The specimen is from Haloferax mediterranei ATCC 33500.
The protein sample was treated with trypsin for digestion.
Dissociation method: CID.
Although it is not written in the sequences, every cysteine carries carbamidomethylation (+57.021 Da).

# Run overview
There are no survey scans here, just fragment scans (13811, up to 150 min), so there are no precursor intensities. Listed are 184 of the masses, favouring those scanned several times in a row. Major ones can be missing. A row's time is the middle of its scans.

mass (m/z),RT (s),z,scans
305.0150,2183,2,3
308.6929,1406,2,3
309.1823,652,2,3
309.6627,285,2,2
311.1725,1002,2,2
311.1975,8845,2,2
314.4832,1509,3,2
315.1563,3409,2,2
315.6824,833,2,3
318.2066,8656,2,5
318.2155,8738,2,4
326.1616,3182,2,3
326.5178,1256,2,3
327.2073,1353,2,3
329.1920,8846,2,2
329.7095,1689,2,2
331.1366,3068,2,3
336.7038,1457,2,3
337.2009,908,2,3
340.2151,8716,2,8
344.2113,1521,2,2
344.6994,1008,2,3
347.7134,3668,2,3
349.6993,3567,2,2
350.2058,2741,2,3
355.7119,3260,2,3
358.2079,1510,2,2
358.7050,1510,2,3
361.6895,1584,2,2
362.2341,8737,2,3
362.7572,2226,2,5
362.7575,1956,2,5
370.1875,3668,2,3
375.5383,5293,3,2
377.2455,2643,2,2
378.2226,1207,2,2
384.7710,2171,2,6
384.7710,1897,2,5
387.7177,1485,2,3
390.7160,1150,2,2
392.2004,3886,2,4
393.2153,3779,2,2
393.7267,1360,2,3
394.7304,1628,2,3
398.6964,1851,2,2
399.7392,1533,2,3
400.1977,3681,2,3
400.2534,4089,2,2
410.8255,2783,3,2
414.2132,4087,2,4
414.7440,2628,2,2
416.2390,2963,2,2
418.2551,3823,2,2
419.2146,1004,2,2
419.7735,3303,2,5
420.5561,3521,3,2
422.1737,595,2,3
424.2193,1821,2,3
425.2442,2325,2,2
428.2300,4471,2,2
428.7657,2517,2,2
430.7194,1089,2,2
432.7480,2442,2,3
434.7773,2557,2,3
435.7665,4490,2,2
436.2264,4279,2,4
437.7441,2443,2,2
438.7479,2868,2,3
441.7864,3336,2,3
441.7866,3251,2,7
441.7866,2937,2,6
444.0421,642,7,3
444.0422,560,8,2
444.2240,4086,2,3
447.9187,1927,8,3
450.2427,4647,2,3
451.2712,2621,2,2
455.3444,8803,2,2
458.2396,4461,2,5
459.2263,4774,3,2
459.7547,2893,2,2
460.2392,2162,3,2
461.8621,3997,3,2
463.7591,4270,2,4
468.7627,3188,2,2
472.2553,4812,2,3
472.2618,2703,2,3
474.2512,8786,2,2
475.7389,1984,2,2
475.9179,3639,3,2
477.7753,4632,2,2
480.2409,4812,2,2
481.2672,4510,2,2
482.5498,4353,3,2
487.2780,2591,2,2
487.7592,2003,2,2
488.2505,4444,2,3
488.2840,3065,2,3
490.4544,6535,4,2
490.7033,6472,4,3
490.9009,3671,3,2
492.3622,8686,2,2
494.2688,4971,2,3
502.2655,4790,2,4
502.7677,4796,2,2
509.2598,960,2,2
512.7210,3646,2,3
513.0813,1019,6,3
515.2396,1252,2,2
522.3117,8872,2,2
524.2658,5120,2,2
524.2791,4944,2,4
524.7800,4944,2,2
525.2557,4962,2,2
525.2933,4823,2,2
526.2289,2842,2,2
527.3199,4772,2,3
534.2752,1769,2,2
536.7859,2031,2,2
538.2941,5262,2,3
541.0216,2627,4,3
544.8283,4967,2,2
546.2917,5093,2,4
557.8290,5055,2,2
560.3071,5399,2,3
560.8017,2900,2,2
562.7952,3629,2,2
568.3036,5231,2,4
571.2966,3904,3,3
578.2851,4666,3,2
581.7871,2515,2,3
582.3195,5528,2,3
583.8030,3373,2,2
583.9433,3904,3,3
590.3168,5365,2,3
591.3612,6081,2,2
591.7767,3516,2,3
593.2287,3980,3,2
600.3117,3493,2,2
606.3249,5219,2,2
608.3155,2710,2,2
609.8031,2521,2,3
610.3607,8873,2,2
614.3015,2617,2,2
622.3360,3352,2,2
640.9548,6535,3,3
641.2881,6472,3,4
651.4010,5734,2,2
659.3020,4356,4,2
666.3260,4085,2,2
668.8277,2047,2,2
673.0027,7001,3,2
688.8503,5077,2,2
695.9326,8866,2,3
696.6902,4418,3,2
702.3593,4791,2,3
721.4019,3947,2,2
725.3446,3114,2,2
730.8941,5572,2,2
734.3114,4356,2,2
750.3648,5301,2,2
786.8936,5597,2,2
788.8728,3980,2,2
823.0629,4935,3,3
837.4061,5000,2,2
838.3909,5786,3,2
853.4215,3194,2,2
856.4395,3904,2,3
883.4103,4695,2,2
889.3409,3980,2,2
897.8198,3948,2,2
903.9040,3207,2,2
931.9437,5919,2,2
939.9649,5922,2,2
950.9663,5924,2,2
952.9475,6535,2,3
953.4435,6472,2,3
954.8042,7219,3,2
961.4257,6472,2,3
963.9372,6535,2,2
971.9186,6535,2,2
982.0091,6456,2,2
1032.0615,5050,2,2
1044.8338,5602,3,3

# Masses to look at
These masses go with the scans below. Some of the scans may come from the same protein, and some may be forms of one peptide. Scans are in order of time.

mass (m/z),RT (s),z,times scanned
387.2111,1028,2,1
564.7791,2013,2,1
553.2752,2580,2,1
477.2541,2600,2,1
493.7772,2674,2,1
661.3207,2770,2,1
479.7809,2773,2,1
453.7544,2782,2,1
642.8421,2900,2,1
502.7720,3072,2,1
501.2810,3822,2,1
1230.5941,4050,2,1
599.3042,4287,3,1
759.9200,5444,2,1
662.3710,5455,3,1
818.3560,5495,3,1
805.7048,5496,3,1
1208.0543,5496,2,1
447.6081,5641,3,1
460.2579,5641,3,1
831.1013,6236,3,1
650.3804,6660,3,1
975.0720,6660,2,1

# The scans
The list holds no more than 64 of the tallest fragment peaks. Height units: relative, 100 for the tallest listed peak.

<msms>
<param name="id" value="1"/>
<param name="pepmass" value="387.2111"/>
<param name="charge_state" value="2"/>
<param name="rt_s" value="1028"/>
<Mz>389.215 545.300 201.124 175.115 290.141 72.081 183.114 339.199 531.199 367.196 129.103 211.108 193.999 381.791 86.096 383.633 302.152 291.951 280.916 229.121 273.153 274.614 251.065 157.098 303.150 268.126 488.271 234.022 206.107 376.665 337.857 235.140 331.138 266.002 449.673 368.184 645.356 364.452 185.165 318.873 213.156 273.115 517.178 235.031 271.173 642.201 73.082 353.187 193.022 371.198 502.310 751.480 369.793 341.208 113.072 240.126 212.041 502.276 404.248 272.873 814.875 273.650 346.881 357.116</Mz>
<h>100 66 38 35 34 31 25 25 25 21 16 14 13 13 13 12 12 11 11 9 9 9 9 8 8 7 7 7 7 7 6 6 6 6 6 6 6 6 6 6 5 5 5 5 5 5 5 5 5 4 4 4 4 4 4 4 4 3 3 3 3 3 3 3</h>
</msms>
Fragment assignments: -
Ranked matches: unknown

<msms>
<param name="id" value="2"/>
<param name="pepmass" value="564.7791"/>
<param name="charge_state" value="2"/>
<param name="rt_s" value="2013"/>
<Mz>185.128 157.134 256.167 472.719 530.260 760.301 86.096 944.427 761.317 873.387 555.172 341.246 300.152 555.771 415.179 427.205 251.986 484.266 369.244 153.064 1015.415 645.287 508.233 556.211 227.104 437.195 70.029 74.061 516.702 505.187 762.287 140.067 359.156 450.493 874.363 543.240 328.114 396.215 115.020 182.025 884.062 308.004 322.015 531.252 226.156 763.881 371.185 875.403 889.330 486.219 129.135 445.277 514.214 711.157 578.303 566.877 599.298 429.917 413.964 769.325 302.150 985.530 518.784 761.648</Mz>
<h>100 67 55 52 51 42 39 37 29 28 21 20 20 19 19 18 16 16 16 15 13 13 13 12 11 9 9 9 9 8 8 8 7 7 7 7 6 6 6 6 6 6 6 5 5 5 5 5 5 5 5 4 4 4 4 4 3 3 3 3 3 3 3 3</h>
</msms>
Fragment assignments:
m/z 530.260: y4
m/z 645.287: y5
m/z 760.301: y6
m/z 873.387: y7
m/z 437.195: y7(2+)
m/z 944.427: y8
m/z 472.719: y8(2+)
m/z 508.233: y9(2+)
m/z 185.128: b2
m/z 256.167: b3
m/z 369.244: b4
m/z 484.266: b5
m/z 599.298: b6
m/z 157.134: a2
m/z 555.771: precursor-H2O(2+)
m/z 300.152: internal AID
m/z 328.114: internal DDP
m/z 415.179: internal AIDD
m/z 86.096: imm(L/I)
Ranked matches:
* LAAIDDPEER (confident, 99%)

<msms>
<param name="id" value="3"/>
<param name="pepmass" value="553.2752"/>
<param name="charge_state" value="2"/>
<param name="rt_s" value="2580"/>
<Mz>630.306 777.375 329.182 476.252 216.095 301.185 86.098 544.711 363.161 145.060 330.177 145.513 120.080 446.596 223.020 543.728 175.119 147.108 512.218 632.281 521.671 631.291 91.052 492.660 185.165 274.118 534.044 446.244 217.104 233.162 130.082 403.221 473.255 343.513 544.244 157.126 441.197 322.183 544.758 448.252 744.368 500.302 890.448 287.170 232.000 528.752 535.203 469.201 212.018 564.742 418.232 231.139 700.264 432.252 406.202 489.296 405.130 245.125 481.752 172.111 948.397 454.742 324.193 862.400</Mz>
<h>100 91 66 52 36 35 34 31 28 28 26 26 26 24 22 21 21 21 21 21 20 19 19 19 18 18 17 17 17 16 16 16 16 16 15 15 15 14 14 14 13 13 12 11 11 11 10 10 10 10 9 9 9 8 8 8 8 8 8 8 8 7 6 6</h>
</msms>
Fragment assignments:
m/z 418.232: y4
m/z 630.306: y6
m/z 777.375: y7
m/z 890.448: y8
m/z 145.060: b2
m/z 216.095: b3
m/z 329.182: b4
m/z 476.252: b5
m/z 301.185: a4
m/z 448.252: a5
m/z 544.758: precursor-NH3(2+)
m/z 86.098: imm(L/I)
m/z 120.080: imm(F)
Ranked matches:
* SGAIFPDAAEK (probable, 90%)

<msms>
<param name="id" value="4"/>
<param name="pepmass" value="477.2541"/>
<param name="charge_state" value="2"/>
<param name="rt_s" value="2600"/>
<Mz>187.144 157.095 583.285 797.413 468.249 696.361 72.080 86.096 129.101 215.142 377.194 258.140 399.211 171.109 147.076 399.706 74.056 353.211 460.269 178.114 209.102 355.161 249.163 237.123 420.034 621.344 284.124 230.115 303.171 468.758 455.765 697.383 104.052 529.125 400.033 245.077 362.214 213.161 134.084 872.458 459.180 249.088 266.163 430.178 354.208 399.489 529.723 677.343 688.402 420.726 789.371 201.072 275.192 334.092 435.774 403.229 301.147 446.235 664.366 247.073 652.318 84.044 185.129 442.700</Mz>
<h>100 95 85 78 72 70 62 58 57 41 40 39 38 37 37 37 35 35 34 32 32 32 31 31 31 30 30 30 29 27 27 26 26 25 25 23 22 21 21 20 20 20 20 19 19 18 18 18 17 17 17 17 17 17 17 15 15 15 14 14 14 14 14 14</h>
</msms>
Fragment assignments:
m/z 147.076: y1
m/z 468.249: y4
m/z 583.285: y5
m/z 696.361: y6
m/z 797.413: y7
m/z 399.211: y7(2+)
m/z 157.095: b2
m/z 258.140: b3
m/z 353.211: b4-H2O
m/z 129.101: a2
m/z 72.080: imm(V)
m/z 84.044: imm(Q-NH3)
m/z 86.096: imm(L/I)
Ranked matches:
* GVTIDIAHQ (probable, 95%)

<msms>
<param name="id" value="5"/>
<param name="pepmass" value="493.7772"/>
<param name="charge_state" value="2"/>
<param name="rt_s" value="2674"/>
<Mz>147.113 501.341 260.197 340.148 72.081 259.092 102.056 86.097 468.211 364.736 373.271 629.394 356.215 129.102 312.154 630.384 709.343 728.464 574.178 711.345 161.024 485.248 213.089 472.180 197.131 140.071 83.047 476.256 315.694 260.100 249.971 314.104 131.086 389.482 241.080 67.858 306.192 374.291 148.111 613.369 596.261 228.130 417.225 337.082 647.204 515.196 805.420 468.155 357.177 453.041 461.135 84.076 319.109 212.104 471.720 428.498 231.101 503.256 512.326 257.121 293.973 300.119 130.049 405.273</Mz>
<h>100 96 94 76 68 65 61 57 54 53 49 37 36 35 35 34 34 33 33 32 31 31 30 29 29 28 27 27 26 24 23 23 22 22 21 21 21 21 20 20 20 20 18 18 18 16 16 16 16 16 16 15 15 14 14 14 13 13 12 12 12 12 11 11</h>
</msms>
Fragment assignments:
m/z 147.113: y1
m/z 260.197: y2
m/z 501.341: y4
m/z 629.394: y5
m/z 728.464: y6
m/z 364.736: y6(2+)
m/z 259.092: b2
m/z 129.102: y1-H2O
m/z 241.080: b2-H2O
m/z 340.148: b3-H2O
m/z 468.211: b4-H2O
m/z 596.261: b5-H2O
m/z 709.343: b6-H2O
m/z 102.056: a1
m/z 357.177: internal EVQ
m/z 72.081: imm(V)
m/z 86.097: imm(L/I)
Ranked matches:
* EEVQQLLK (confident, 98%)

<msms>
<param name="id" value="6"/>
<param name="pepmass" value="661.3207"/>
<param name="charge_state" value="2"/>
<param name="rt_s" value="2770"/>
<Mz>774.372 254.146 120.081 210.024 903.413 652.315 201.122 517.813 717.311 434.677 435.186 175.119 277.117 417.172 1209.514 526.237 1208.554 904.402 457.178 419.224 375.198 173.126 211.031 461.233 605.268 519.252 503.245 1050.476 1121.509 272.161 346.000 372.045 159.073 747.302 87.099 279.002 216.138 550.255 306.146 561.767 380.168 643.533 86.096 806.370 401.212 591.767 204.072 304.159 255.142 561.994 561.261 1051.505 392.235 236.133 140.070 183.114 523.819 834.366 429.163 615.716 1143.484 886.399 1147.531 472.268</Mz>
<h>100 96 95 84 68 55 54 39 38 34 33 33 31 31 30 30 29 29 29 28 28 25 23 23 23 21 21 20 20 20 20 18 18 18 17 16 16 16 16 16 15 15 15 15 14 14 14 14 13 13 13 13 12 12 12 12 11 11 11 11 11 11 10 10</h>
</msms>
Fragment assignments:
m/z 175.119: y1
m/z 304.159: y2
m/z 375.198: y3
m/z 774.372: y7
m/z 903.413: y8
m/z 1050.476: y9
m/z 1121.509: y10
m/z 561.261: y10(2+)
m/z 1208.554: y11
m/z 201.122: b2
m/z 272.161: b3
m/z 419.224: b4
m/z 834.366: b8
m/z 1147.531: b11
m/z 886.399: y8-NH3
m/z 183.114: b2-H2O
m/z 254.146: b3-H2O
m/z 401.212: b4-H2O
m/z 173.126: a2
m/z 806.370: a8
m/z 652.315: precursor-H2O(2+)
m/z 277.117: internal FE
m/z 306.146: internal SAF
m/z 435.186: internal SAFE
m/z 86.096: imm(L/I)
m/z 120.081: imm(F)
m/z 561.767: y10(2+) isotope
Ranked matches:
* ISAFEGDNIAER (confident, 99%)

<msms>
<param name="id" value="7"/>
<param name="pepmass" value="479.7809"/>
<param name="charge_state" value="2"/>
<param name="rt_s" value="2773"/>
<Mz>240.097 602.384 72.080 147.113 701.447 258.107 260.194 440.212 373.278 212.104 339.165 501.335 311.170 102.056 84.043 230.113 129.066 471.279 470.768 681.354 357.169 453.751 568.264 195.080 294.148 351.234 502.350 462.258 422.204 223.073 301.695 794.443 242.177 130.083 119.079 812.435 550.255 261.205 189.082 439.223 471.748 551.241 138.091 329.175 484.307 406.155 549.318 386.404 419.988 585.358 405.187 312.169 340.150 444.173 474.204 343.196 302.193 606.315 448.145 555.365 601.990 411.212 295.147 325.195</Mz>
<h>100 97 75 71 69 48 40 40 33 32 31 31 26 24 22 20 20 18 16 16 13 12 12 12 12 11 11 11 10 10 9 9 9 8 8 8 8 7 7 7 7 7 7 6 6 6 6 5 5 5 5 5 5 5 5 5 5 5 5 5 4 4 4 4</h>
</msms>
Fragment assignments:
m/z 147.113: y1
m/z 260.194: y2
m/z 373.278: y3
m/z 501.335: y4
m/z 602.384: y5
m/z 301.695: y5(2+)
m/z 701.447: y6
m/z 351.234: y6(2+)
m/z 258.107: b2
m/z 357.169: b3
m/z 812.435: b7
m/z 130.083: y1-NH3
m/z 484.307: y4-NH3
m/z 585.358: y5-NH3
m/z 240.097: b2-H2O
m/z 339.165: b3-H2O
m/z 340.150: b3-NH3
m/z 440.212: b4-H2O
m/z 568.264: b5-H2O
m/z 681.354: b6-H2O
m/z 794.443: b7-H2O
m/z 102.056: a1
m/z 230.113: a2
m/z 329.175: a3
m/z 470.768: precursor-H2O(2+)
m/z 343.196: internal TQL
m/z 72.080: imm(V)
m/z 84.043: imm(E-H2O)
Ranked matches:
* EQVTQLLK (confident, 99%)

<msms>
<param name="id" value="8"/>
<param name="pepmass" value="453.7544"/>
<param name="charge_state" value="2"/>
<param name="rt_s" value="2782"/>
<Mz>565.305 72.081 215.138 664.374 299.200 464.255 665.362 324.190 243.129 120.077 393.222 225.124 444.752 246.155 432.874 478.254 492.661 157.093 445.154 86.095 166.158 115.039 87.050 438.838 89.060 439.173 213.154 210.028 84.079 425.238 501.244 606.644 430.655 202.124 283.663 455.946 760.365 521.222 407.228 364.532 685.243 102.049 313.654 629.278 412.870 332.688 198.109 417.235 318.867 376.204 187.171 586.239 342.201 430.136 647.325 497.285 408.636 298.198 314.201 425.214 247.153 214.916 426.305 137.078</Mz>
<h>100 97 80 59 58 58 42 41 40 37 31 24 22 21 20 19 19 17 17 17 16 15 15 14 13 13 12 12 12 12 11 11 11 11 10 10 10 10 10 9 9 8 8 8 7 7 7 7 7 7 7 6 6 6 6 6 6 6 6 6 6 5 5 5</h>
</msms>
Fragment assignments:
m/z 246.155: y2
m/z 393.222: y3
m/z 464.255: y4
m/z 565.305: y5
m/z 664.374: y6
m/z 332.688: y6(2+)
m/z 243.129: b2
m/z 342.201: b3
m/z 376.204: y3-NH3
m/z 225.124: b2-H2O
m/z 324.190: b3-H2O
m/z 425.238: b4-H2O
m/z 215.138: a2
m/z 314.201: a3
m/z 444.752: precursor-H2O(2+)
m/z 72.081: imm(V)
m/z 86.095: imm(L/I)
Ranked matches:
* EIVTAFAR (confident, 98%)

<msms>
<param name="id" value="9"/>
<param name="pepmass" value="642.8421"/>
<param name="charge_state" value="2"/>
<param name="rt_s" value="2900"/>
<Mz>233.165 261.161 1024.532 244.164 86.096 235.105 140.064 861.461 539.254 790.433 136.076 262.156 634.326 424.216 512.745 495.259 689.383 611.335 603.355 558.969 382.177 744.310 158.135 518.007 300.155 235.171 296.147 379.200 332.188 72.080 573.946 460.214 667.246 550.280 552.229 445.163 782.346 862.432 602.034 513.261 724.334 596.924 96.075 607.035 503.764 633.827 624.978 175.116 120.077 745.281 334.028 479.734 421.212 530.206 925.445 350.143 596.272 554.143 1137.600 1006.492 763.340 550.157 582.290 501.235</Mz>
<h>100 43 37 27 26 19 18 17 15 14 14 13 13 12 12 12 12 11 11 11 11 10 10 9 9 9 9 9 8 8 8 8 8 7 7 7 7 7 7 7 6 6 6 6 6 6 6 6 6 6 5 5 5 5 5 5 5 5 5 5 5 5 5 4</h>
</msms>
Fragment assignments:
m/z 244.164: y2
m/z 689.383: y7
m/z 790.433: y8
m/z 861.461: y9
m/z 1024.532: y10
m/z 1137.600: y11
m/z 261.161: b2
m/z 424.216: b3
m/z 495.259: b4
m/z 503.764: y10-H2O(2+)
m/z 233.165: a2
m/z 634.326: precursor-NH3(2+)
m/z 235.105: internal YA
m/z 72.080: imm(V)
m/z 86.096: imm(L/I)
m/z 136.076: imm(Y)
Ranked matches:
* FIYATSSATVPK (confident, 99%)

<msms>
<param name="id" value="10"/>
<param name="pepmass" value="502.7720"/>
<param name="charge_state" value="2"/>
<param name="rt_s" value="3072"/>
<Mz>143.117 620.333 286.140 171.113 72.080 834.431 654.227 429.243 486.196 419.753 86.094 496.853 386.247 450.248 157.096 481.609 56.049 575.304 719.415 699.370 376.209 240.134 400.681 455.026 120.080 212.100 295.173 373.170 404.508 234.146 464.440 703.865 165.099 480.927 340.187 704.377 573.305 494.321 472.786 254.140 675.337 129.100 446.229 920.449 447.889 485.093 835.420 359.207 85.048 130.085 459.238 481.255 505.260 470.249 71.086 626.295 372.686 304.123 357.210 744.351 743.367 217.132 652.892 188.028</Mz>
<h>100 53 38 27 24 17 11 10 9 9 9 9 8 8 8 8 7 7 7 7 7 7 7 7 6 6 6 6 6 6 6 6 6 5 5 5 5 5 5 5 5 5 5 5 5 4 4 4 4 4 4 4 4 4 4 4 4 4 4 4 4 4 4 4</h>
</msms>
Fragment assignments:
m/z 620.333: y5
m/z 719.415: y6
m/z 834.431: y7
m/z 171.113: b2
m/z 286.140: b3
m/z 130.085: y1-NH3
m/z 143.117: a2
m/z 72.080: imm(V)
m/z 86.094: imm(L/I)
Ranked matches:
* GLDVPNYVK (probable, 90%)

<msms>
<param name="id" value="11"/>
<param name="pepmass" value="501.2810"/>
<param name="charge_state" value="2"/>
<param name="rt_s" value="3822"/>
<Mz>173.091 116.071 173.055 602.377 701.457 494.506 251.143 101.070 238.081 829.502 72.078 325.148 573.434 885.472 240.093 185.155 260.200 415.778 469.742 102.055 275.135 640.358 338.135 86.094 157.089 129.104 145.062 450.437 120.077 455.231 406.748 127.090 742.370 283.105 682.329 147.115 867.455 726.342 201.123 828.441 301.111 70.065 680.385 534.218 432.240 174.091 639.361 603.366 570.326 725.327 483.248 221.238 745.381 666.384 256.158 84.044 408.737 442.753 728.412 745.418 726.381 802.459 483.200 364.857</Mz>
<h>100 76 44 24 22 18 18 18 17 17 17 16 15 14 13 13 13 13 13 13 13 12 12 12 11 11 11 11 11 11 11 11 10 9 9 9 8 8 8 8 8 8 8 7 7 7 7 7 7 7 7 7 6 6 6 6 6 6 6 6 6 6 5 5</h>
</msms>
Compared with scan 7, this peptide measures about 43.00 Da heavier. Shared peaks include scan 7's y1, y2, y5 and y6. Moved by the same mass: that scan's b2 to 301.111.
Fragment assignments:
m/z 147.115: y1
m/z 260.200: y2
m/z 602.377: y5
m/z 701.457: y6
m/z 829.502: y7
m/z 173.055: b1
m/z 301.111: b2
m/z 742.370: b6
m/z 406.748: y7-NH3(2+)
m/z 283.105: b2-H2O
m/z 145.062: a1
m/z 72.078: imm(V)
m/z 84.044: imm(E-H2O)
m/z 86.094: imm(L/I)
m/z 101.070: imm(Q)
m/z 102.055: imm(E)
Ranked matches:
* (+43.01)-EQVTQLLK (probable, 90%)

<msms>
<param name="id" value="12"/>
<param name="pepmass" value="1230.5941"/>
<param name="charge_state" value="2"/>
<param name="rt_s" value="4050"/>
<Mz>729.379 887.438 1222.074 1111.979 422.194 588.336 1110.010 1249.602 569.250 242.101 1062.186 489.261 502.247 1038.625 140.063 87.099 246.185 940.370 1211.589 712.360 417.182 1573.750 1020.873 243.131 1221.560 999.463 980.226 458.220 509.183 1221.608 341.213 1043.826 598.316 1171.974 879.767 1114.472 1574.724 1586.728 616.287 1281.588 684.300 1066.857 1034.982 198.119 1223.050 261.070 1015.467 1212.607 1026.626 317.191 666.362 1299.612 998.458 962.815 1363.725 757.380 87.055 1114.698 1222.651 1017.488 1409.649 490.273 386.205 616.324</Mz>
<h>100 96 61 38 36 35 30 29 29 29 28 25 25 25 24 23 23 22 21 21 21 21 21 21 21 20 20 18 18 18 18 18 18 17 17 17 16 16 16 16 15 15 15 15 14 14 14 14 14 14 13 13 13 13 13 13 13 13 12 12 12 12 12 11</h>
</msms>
Fragment assignments:
m/z 246.185: y2
m/z 489.261: y5
m/z 588.336: y6
m/z 887.438: y9
m/z 1249.602: y12
m/z 243.131: b2
m/z 502.247: b5
m/z 729.379: b7
m/z 1211.589: b12
m/z 1573.750: b15
m/z 712.360: b7-NH3
m/z 1281.588: b13-NH3
m/z 1221.608: precursor-H2O(2+)
m/z 1222.074: precursor-NH3(2+)
m/z 386.205: internal GTLN
m/z 87.055: imm(N)
Ranked matches:
* IETGTLNPGDNVSFQPSDVGGEVK (probable, 90%)

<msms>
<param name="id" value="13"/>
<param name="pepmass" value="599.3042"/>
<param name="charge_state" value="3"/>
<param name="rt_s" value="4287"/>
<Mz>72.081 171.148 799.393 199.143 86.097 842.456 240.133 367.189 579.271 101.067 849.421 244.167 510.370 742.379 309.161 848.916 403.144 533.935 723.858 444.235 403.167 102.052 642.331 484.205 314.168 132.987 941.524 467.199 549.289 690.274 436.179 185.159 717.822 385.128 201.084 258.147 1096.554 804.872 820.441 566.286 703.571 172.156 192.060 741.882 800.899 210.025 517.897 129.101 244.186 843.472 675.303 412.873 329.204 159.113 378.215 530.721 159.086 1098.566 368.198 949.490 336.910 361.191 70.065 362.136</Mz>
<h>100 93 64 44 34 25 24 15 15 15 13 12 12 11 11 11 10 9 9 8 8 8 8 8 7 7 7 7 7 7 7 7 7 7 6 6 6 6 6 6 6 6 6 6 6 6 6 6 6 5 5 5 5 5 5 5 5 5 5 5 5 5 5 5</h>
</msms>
Fragment assignments:
m/z 367.189: y3
m/z 579.271: y5
m/z 820.441: y7
m/z 949.490: y8
m/z 1096.554: y9
m/z 799.393: y14(2+)
m/z 848.916: y15(2+)
m/z 199.143: b2
m/z 314.168: b3
m/z 129.101: y1-H2O
m/z 171.148: a2
m/z 201.084: internal AE
m/z 403.144: internal DAES
m/z 70.065: imm(P)
m/z 72.081: imm(V)
m/z 86.097: imm(L/I)
m/z 849.421: y15(2+) isotope
Ranked matches:
* VVDAESVFELKPDYGK (probable, 90%)

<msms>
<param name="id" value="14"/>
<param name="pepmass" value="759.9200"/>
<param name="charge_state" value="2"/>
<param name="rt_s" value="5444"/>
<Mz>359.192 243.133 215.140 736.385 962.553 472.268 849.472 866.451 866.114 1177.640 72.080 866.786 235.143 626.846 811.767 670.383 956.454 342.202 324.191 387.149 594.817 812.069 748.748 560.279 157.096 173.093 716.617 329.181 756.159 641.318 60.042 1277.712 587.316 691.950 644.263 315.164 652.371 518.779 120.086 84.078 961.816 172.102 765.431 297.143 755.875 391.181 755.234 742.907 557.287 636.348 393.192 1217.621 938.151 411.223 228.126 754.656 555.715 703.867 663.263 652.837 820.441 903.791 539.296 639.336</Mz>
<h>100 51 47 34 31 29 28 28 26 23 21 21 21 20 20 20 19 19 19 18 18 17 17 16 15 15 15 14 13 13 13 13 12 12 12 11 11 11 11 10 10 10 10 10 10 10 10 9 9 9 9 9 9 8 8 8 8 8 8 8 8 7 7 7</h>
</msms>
Fragment assignments:
m/z 359.192: y3
m/z 472.268: y4
m/z 736.385: y6
m/z 849.472: y7
m/z 962.553: y8
m/z 1177.640: y10
m/z 243.133: b2
m/z 342.202: b3
m/z 557.287: b5
m/z 670.383: b6
m/z 324.191: b3-H2O
m/z 411.223: b4-H2O
m/z 652.371: b6-H2O
m/z 215.140: a2
m/z 315.164: internal VSQ
m/z 329.181: internal SQL
m/z 72.080: imm(V)
Ranked matches:
* ELVSQLITYLPDK (confident, 99%)

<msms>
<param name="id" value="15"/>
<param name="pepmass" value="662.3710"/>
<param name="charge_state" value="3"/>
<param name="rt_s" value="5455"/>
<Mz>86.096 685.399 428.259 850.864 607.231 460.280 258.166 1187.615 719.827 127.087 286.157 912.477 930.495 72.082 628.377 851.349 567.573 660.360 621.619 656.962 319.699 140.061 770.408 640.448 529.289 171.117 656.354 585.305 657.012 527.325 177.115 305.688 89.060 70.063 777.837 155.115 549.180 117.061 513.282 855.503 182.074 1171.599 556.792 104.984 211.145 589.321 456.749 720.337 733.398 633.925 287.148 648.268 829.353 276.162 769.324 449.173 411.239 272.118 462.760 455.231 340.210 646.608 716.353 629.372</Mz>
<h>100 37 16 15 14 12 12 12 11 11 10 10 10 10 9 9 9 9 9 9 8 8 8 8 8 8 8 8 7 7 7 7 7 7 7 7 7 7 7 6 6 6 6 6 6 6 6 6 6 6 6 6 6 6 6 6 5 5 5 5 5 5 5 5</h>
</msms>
Fragment assignments:
m/z 428.259: y4
m/z 527.325: y5
m/z 628.377: y6
m/z 685.399: y7
m/z 855.503: y9
m/z 660.360: y13(2+)
m/z 211.145: b2
m/z 930.495: b8
m/z 1187.615: b11
m/z 411.239: y4-NH3
m/z 305.688: y6-H2O(2+)
m/z 462.760: y10-H2O(2+)
m/z 912.477: b8-H2O
m/z 70.063: imm(P)
m/z 72.082: imm(V)
m/z 86.096: imm(L/I)
Ranked matches:
* LPIQDVYTISGIGTVPVGR (possible, 60%)
* IPIQDVYTISGIGTVPVGR (unlikely, 35%)
I/L variants: identical fragment masses.

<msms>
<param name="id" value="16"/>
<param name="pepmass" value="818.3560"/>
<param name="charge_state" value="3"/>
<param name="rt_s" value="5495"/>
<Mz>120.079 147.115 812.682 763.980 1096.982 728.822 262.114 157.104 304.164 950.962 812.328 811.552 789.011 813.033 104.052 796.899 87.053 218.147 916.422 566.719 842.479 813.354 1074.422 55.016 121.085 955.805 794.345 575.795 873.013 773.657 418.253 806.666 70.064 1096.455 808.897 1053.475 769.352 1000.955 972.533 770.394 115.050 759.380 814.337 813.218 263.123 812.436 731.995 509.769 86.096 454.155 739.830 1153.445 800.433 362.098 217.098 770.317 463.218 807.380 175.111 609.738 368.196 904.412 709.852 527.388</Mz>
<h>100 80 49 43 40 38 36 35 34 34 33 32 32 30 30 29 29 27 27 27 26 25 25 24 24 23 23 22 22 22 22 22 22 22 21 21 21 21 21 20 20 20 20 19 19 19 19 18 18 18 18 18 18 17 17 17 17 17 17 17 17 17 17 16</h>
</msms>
Fragment assignments: -
Ranked matches: no reliable match

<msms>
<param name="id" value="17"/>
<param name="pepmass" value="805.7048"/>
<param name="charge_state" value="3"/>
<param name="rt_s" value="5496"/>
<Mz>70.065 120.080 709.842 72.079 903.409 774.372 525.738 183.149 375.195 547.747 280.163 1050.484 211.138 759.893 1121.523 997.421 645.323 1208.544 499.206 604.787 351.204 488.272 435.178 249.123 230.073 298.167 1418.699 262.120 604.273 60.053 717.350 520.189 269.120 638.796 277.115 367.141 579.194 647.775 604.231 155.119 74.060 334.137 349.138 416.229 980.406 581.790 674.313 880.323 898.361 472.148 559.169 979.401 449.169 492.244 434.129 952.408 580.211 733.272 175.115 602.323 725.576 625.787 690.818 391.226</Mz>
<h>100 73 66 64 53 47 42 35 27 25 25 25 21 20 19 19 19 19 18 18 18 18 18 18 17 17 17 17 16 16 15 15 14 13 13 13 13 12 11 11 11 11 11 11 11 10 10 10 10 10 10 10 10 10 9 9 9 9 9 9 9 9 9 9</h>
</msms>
Against scan 6, this peptide measures about 1093.47 Da heavier. The peaks in common include that scan's y3, y7, y8, y9, y10 and y11.
Fragment assignments:
m/z 375.195: y3
m/z 602.323: y5
m/z 717.350: y6
m/z 774.372: y7
m/z 903.409: y8
m/z 1050.484: y9
m/z 525.738: y9(2+)
m/z 1121.523: y10
m/z 1208.544: y11
m/z 604.787: y11(2+)
m/z 1418.699: y13
m/z 709.842: y13(2+)
m/z 262.120: b2
m/z 579.194: b5
m/z 898.361: b8
m/z 997.421: b9
m/z 733.272: b7-H2O
m/z 979.401: b9-H2O
m/z 980.406: b9-NH3
m/z 249.123: internal TF
m/z 277.115: internal FE
m/z 334.137: internal FEG
m/z 645.323: internal PISAFE
m/z 70.065: imm(P)
m/z 72.079: imm(V)
m/z 74.060: imm(T)
m/z 120.080: imm(F)
Ranked matches:
* FNSDDATFVPISAFEGDNIAER (confident, 99%)

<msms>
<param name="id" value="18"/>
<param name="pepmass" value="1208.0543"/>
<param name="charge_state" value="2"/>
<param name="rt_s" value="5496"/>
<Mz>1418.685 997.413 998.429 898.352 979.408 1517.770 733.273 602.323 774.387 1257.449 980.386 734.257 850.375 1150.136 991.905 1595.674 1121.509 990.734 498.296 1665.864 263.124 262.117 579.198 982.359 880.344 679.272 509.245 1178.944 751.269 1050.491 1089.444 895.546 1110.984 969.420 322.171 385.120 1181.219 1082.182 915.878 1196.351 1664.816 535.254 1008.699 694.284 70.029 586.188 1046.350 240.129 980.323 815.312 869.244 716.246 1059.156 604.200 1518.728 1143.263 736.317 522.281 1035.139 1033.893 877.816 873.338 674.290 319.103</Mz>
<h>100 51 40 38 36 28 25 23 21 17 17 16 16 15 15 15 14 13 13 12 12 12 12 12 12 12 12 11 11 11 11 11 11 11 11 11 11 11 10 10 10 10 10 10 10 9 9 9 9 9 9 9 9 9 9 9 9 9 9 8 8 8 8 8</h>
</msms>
Same neutral mass as scan 17, in a different charge state and at about the same time. Shared peaks include that scan's b5, b8, b9, y5, y7, y9, y10 and y13.
Fragment assignments:
m/z 602.323: y5
m/z 774.387: y7
m/z 1050.491: y9
m/z 1121.509: y10
m/z 1418.685: y13
m/z 1517.770: y14
m/z 1664.816: y15
m/z 262.117: b2
m/z 579.198: b5
m/z 898.352: b8
m/z 997.413: b9
m/z 733.273: b7-H2O
m/z 734.257: b7-NH3
m/z 880.344: b8-H2O
m/z 979.408: b9-H2O
m/z 980.386: b9-NH3
m/z 969.420: a9
Ranked matches:
* FNSDDATFVPISAFEGDNIAER (probable, 90%)

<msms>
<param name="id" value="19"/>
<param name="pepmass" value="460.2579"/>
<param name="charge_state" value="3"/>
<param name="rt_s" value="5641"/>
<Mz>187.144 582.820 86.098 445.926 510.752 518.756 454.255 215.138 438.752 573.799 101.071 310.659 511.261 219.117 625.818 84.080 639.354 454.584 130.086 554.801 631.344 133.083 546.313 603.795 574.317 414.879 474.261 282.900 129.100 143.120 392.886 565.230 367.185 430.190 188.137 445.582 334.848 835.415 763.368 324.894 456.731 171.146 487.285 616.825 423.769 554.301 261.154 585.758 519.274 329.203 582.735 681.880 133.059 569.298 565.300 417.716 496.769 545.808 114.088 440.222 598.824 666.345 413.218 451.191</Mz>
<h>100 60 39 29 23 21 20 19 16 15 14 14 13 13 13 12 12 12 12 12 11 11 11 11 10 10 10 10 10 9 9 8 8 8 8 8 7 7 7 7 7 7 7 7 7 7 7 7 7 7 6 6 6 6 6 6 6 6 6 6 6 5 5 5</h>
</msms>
Fragment assignments: -
Ranked matches: no confident match

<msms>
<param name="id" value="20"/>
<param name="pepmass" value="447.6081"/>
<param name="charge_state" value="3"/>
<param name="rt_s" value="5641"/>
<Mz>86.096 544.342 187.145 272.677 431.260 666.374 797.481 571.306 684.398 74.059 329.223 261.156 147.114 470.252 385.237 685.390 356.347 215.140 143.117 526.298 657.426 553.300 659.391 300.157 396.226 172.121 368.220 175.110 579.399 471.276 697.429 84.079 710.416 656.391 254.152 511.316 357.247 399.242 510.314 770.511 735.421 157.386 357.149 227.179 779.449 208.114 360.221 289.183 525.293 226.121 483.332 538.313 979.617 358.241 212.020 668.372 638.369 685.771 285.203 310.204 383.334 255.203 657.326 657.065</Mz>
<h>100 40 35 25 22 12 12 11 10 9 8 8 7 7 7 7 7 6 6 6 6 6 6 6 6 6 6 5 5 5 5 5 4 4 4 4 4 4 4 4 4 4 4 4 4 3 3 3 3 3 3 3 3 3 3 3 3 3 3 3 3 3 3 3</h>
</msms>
Fragment assignments:
m/z 147.114: y1
m/z 74.059: y1(2+)
m/z 261.156: y2
m/z 360.221: y3
m/z 431.260: y4
m/z 544.342: y5
m/z 272.677: y5(2+)
m/z 657.426: y6
m/z 329.223: y6(2+)
m/z 770.511: y7
m/z 215.140: b2
m/z 385.237: b4
m/z 571.306: b6
m/z 684.398: b7
m/z 797.481: b8
m/z 254.152: b3-H2O
m/z 553.300: b6-H2O
m/z 666.374: b7-H2O
m/z 187.145: a2
m/z 357.247: a4
m/z 300.157: internal IGE
m/z 84.079: imm(K-NH3)
m/z 86.096: imm(L/I)
Ranked matches:
* TLGIGELIIAVNK (confident, 99%)

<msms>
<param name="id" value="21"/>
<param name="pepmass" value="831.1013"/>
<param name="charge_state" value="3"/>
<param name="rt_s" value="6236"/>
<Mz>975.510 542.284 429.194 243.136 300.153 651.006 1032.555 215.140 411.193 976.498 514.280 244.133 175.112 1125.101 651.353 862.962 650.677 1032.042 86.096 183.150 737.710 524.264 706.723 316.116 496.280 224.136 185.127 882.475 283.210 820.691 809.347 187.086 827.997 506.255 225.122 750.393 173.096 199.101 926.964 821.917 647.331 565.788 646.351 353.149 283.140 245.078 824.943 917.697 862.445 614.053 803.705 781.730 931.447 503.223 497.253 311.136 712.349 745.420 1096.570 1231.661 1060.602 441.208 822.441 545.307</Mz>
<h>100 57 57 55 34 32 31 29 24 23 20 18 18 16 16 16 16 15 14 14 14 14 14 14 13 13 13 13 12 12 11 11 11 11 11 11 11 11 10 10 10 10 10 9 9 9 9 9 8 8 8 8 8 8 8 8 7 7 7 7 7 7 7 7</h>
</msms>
Fragment assignments:
m/z 545.307: y4
m/z 646.351: y5
m/z 745.420: y6
m/z 882.475: y7
m/z 975.510: y18(2+)
m/z 1032.042: y19(2+)
m/z 1096.570: y20(2+)
m/z 1125.101: y21(2+)
m/z 750.393: y21(3+)
m/z 243.136: b2
m/z 300.153: b3
m/z 429.194: b4
m/z 542.284: b5
m/z 824.943: y15-H2O(2+)
m/z 225.122: b2-H2O
m/z 411.193: b4-H2O
m/z 524.264: b5-H2O
m/z 215.140: a2
m/z 316.116: internal EGE
m/z 86.096: imm(L/I)
Ranked matches:
* LEGELPEGATATDLVLHVTEQLR (probable, 90%)

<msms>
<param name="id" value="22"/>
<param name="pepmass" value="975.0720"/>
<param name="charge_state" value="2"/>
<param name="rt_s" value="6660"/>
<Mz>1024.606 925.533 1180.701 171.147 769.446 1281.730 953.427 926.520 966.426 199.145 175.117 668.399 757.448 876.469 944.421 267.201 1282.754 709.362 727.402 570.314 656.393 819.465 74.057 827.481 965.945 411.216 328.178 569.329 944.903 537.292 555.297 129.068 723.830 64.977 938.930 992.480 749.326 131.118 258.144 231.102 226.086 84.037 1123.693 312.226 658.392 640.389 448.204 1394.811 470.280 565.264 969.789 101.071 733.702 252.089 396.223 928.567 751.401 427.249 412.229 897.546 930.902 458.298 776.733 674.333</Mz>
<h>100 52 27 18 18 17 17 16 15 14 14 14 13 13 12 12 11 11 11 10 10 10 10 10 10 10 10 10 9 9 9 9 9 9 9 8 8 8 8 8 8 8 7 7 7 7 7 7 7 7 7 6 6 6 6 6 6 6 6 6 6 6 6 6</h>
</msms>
Fragment assignments:
m/z 175.117: y1
m/z 658.392: y6
m/z 757.448: y7
m/z 1024.606: y10
m/z 1123.693: y11
m/z 1180.701: y12
m/z 1281.730: y13
m/z 1394.811: y14
m/z 819.465: y16(2+)
m/z 199.145: b2
m/z 312.226: b3
m/z 668.399: b6
m/z 769.446: b7
m/z 925.533: b9
m/z 640.389: y6-H2O
m/z 171.147: a2
m/z 258.144: internal TGV
m/z 101.071: imm(Q)
Ranked matches:
* VVLQDLTGVPAVVDLAALR (confident, 99%)

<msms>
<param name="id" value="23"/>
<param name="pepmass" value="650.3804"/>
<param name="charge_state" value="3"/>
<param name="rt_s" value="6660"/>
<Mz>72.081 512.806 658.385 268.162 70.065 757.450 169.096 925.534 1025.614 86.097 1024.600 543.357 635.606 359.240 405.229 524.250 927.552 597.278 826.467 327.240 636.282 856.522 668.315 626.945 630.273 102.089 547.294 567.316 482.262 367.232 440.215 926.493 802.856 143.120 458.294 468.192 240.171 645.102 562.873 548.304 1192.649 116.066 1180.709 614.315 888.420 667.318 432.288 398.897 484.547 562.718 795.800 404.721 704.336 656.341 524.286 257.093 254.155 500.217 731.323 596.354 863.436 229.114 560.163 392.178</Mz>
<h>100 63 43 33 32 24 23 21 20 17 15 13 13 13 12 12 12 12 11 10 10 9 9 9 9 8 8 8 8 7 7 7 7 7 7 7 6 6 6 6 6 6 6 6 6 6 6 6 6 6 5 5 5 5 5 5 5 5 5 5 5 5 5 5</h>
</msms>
The same neutral mass as scan 22, in a different charge state and at about the same time. Shared peaks include that scan's b9, y6, y7, y10 and y12.
Fragment assignments:
m/z 359.240: y3
m/z 543.357: y5
m/z 658.385: y6
m/z 757.450: y7
m/z 856.522: y8
m/z 927.552: y9
m/z 1024.600: y10
m/z 512.806: y10(2+)
m/z 1180.709: y12
m/z 826.467: b8
m/z 925.534: b9
m/z 169.096: internal PA
m/z 268.162: internal VPA
m/z 367.232: internal VPAV
m/z 482.262: internal PAVVD
m/z 70.065: imm(P)
m/z 72.081: imm(V)
m/z 86.097: imm(L/I)
Ranked matches:
* VVLQDLTGVPAVVDLAALR (probable, 90%)

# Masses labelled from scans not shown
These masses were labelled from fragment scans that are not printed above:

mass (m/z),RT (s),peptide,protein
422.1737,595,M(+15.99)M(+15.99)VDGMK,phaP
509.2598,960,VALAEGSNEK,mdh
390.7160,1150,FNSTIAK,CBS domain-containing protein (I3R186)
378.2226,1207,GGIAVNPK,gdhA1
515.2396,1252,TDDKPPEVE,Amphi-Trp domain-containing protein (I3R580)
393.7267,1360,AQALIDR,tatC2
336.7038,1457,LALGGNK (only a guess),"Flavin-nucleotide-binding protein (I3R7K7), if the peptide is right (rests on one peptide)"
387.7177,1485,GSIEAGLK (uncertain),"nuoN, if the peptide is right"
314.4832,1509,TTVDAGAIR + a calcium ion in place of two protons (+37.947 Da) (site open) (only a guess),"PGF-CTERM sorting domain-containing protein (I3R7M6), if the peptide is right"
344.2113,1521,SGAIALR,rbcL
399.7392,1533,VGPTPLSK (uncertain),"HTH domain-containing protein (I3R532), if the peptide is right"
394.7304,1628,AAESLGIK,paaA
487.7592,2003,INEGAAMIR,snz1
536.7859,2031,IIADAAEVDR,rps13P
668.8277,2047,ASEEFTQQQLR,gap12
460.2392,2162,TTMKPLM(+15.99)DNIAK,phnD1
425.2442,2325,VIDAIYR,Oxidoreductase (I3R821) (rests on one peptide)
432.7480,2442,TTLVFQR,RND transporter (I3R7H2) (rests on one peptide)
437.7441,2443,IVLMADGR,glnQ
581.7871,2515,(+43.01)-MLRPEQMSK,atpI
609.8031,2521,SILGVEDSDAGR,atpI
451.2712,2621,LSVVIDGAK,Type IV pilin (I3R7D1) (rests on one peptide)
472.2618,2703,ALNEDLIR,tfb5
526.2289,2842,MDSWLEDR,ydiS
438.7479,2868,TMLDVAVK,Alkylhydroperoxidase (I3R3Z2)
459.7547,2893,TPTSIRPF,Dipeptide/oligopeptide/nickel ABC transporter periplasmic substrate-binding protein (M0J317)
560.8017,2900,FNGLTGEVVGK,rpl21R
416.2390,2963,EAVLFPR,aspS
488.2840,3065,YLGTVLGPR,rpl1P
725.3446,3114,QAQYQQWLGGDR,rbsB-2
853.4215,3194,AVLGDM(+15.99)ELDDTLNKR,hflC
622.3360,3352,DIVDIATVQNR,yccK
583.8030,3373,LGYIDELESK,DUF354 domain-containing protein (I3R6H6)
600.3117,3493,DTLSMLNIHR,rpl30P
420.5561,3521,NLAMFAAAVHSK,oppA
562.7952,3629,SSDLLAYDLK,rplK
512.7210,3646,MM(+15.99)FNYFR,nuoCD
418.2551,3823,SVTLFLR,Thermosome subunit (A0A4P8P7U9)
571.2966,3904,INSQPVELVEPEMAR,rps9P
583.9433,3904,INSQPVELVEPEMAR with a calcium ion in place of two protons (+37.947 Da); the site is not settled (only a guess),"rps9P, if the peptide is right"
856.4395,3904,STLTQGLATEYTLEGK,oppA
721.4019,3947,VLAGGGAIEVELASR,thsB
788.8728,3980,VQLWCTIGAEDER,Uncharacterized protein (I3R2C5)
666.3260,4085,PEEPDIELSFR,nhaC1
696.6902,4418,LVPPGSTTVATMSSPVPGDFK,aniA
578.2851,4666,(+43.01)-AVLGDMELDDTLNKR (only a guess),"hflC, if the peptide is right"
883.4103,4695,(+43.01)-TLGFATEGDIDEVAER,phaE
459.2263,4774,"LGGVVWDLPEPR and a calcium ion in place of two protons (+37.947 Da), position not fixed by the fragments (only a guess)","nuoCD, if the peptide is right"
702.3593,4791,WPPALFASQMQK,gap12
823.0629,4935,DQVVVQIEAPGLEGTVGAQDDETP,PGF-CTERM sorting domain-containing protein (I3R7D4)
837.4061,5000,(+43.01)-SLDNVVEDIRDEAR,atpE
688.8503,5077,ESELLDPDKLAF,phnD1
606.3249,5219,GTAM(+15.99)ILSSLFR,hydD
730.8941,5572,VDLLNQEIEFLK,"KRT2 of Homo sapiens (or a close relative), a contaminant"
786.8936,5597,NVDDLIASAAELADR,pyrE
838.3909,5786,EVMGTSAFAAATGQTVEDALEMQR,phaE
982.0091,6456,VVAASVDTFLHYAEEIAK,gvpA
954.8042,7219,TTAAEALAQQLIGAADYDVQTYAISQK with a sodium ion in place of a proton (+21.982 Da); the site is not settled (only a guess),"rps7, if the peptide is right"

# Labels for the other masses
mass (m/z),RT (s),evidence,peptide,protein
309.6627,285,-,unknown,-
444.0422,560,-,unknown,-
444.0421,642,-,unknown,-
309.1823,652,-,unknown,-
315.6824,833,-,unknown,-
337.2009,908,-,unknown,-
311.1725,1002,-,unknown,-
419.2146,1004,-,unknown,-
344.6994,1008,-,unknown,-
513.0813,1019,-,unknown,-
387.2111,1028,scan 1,unknown,-
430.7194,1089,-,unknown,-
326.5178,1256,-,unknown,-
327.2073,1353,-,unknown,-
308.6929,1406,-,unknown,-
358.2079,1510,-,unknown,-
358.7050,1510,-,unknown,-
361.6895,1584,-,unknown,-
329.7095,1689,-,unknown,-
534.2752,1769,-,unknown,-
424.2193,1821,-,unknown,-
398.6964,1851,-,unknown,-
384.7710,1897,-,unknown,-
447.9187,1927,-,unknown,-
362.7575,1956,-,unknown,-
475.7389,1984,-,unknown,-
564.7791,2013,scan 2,LAAIDDPEER,Acyl-CoA carboxylase subunit beta (I3R4R0)
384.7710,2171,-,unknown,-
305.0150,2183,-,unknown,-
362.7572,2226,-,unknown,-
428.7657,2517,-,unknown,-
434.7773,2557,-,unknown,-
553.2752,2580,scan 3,SGAIFPDAAEK,Acyl-CoA carboxylase subunit beta (I3R4R0)
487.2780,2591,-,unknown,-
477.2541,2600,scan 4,GVTIDIAHQ,tef1A
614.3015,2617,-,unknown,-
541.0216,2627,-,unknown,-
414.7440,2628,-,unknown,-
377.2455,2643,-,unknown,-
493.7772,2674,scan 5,EEVQQLLK,a variant or close relative of tef1A
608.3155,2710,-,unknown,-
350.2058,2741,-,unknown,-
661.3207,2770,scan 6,ISAFEGDNIAER,tef1A
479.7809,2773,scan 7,EQVTQLLK,tef1A
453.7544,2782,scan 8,EIVTAFAR,Acyl-CoA carboxylase subunit beta (I3R4R0)
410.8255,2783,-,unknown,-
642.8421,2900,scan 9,FIYATSSATVPK,Acyl-CoA carboxylase subunit beta (I3R4R0)
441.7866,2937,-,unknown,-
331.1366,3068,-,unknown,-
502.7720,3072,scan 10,GLDVPNYVK,acnA
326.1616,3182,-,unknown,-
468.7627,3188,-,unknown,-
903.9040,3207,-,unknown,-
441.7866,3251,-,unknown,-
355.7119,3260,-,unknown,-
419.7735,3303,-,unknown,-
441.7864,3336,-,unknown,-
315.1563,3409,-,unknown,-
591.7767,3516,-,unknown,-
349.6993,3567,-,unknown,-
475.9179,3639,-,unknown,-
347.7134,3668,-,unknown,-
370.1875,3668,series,"likely a PEG-type polymer or detergent, one of a series 44.026 Da apart in neutral mass",-
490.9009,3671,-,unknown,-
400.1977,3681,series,"likely a PEG-type polymer or detergent, one of a series 44.026 Da apart in neutral mass",-
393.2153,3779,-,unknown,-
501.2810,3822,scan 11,(+43.01)-EQVTQLLK,tef1A
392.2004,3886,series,"likely a PEG-type polymer or detergent, one of a series 44.026 Da apart in neutral mass",-
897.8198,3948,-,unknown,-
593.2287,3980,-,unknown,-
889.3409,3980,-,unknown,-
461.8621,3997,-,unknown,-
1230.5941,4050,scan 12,IETGTLNPGDNVSFQPSDVGGEVK,tef1A
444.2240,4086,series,"likely a PEG-type polymer or detergent, one of a series 44.026 Da apart in neutral mass",-
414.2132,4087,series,"likely a PEG-type polymer or detergent, one of a series 44.026 Da apart in neutral mass",-
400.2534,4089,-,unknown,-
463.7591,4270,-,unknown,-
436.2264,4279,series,"likely a PEG-type polymer or detergent, one of a series 44.026 Da apart in neutral mass",-
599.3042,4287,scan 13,VVDAESVFELKPDYGK,Acyl-CoA carboxylase subunit beta (I3R4R0)
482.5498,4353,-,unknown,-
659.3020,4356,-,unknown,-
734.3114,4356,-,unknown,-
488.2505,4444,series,"likely a PEG-type polymer or detergent, one of a series 44.026 Da apart in neutral mass",-
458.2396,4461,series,"likely a PEG-type polymer or detergent, one of a series 44.026 Da apart in neutral mass",-
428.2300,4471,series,"likely a PEG-type polymer or detergent, one of a series 44.026 Da apart in neutral mass",-
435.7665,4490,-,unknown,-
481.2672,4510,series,"likely a PEG-type polymer or detergent, one of a series 44.026 Da apart in neutral mass",-
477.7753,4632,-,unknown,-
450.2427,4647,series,"likely a PEG-type polymer or detergent, one of a series 44.026 Da apart in neutral mass",-
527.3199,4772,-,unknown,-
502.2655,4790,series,"likely a PEG-type polymer or detergent, one of a series 44.026 Da apart in neutral mass",-
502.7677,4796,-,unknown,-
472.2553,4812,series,"likely a PEG-type polymer or detergent, one of a series 44.026 Da apart in neutral mass",-
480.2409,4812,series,"likely a PEG-type polymer or detergent, one of a series 44.026 Da apart in neutral mass",-
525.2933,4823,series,"likely a PEG-type polymer or detergent, one of a series 44.026 Da apart in neutral mass",-
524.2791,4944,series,"likely a PEG-type polymer or detergent, one of a series 44.026 Da apart in neutral mass",-
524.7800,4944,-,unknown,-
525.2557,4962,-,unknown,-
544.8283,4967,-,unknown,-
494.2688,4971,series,"likely a PEG-type polymer or detergent, one of a series 44.026 Da apart in neutral mass",-
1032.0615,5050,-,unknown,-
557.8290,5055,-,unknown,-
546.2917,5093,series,"likely a PEG-type polymer or detergent, one of a series 44.026 Da apart in neutral mass",-
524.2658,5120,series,"likely a PEG-type polymer or detergent, one of a series 44.026 Da apart in neutral mass",-
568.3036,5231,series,"likely a PEG-type polymer or detergent, one of a series 44.026 Da apart in neutral mass",-
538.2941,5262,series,"likely a PEG-type polymer or detergent, one of a series 44.026 Da apart in neutral mass",-
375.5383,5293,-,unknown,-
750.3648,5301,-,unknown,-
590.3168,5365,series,"likely a PEG-type polymer or detergent, one of a series 44.026 Da apart in neutral mass",-
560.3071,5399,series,"likely a PEG-type polymer or detergent, one of a series 44.026 Da apart in neutral mass",-
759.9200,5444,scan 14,ELVSQLITYLPDK,Acyl-CoA carboxylase subunit beta (I3R4R0)
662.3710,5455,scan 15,LPIQDVYTISGIGTVPVGR (I or L uncertain),tef1A
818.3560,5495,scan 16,unknown,-
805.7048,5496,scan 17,FNSDDATFVPISAFEGDNIAER,tef1A
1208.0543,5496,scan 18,FNSDDATFVPISAFEGDNIAER,tef1A
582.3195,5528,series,"likely a PEG-type polymer or detergent, one of a series 44.026 Da apart in neutral mass",-
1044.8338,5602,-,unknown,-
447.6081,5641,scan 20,TLGIGELIIAVNK,tef1A
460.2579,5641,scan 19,unknown,-
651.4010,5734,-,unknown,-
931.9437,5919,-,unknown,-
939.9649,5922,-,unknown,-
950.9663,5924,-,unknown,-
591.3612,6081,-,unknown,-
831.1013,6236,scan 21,LEGELPEGATATDLVLHVTEQLR,acnA
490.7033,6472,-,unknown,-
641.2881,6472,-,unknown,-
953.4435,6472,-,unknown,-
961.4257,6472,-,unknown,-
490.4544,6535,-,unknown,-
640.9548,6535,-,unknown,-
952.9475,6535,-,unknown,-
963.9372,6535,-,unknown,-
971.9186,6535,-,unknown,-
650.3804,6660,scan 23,VVLQDLTGVPAVVDLAALR,acnA
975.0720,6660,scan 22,VVLQDLTGVPAVVDLAALR,acnA
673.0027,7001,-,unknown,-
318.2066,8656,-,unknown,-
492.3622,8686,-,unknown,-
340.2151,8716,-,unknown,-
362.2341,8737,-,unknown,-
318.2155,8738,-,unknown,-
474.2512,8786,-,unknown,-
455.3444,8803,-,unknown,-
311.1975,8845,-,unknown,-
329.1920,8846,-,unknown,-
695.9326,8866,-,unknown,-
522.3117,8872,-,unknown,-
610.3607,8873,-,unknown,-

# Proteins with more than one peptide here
- Scans 2, 3, 8, 9, 13 and 14: 6 peptides of Acyl-CoA carboxylase subunit beta (HFX_1513, I3R4R0). These scans cover residues 304-316, 357-380, 397-407, 449-460 and 511-520 of its 582 residues.
- Scans 4, 5, 6, 7, 11, 12, 15, 17, 18 and 20: 8 peptides of Elongation factor 1-alpha (tef1A, I3R1H3) or of its close relatives.
- Scans 10, 21, 22 and 23: 3 peptides of Aconitate hydratase (acnA, I3R1X8). These scans cover residues 86-104, 254-276 and 489-497 of its 926 residues.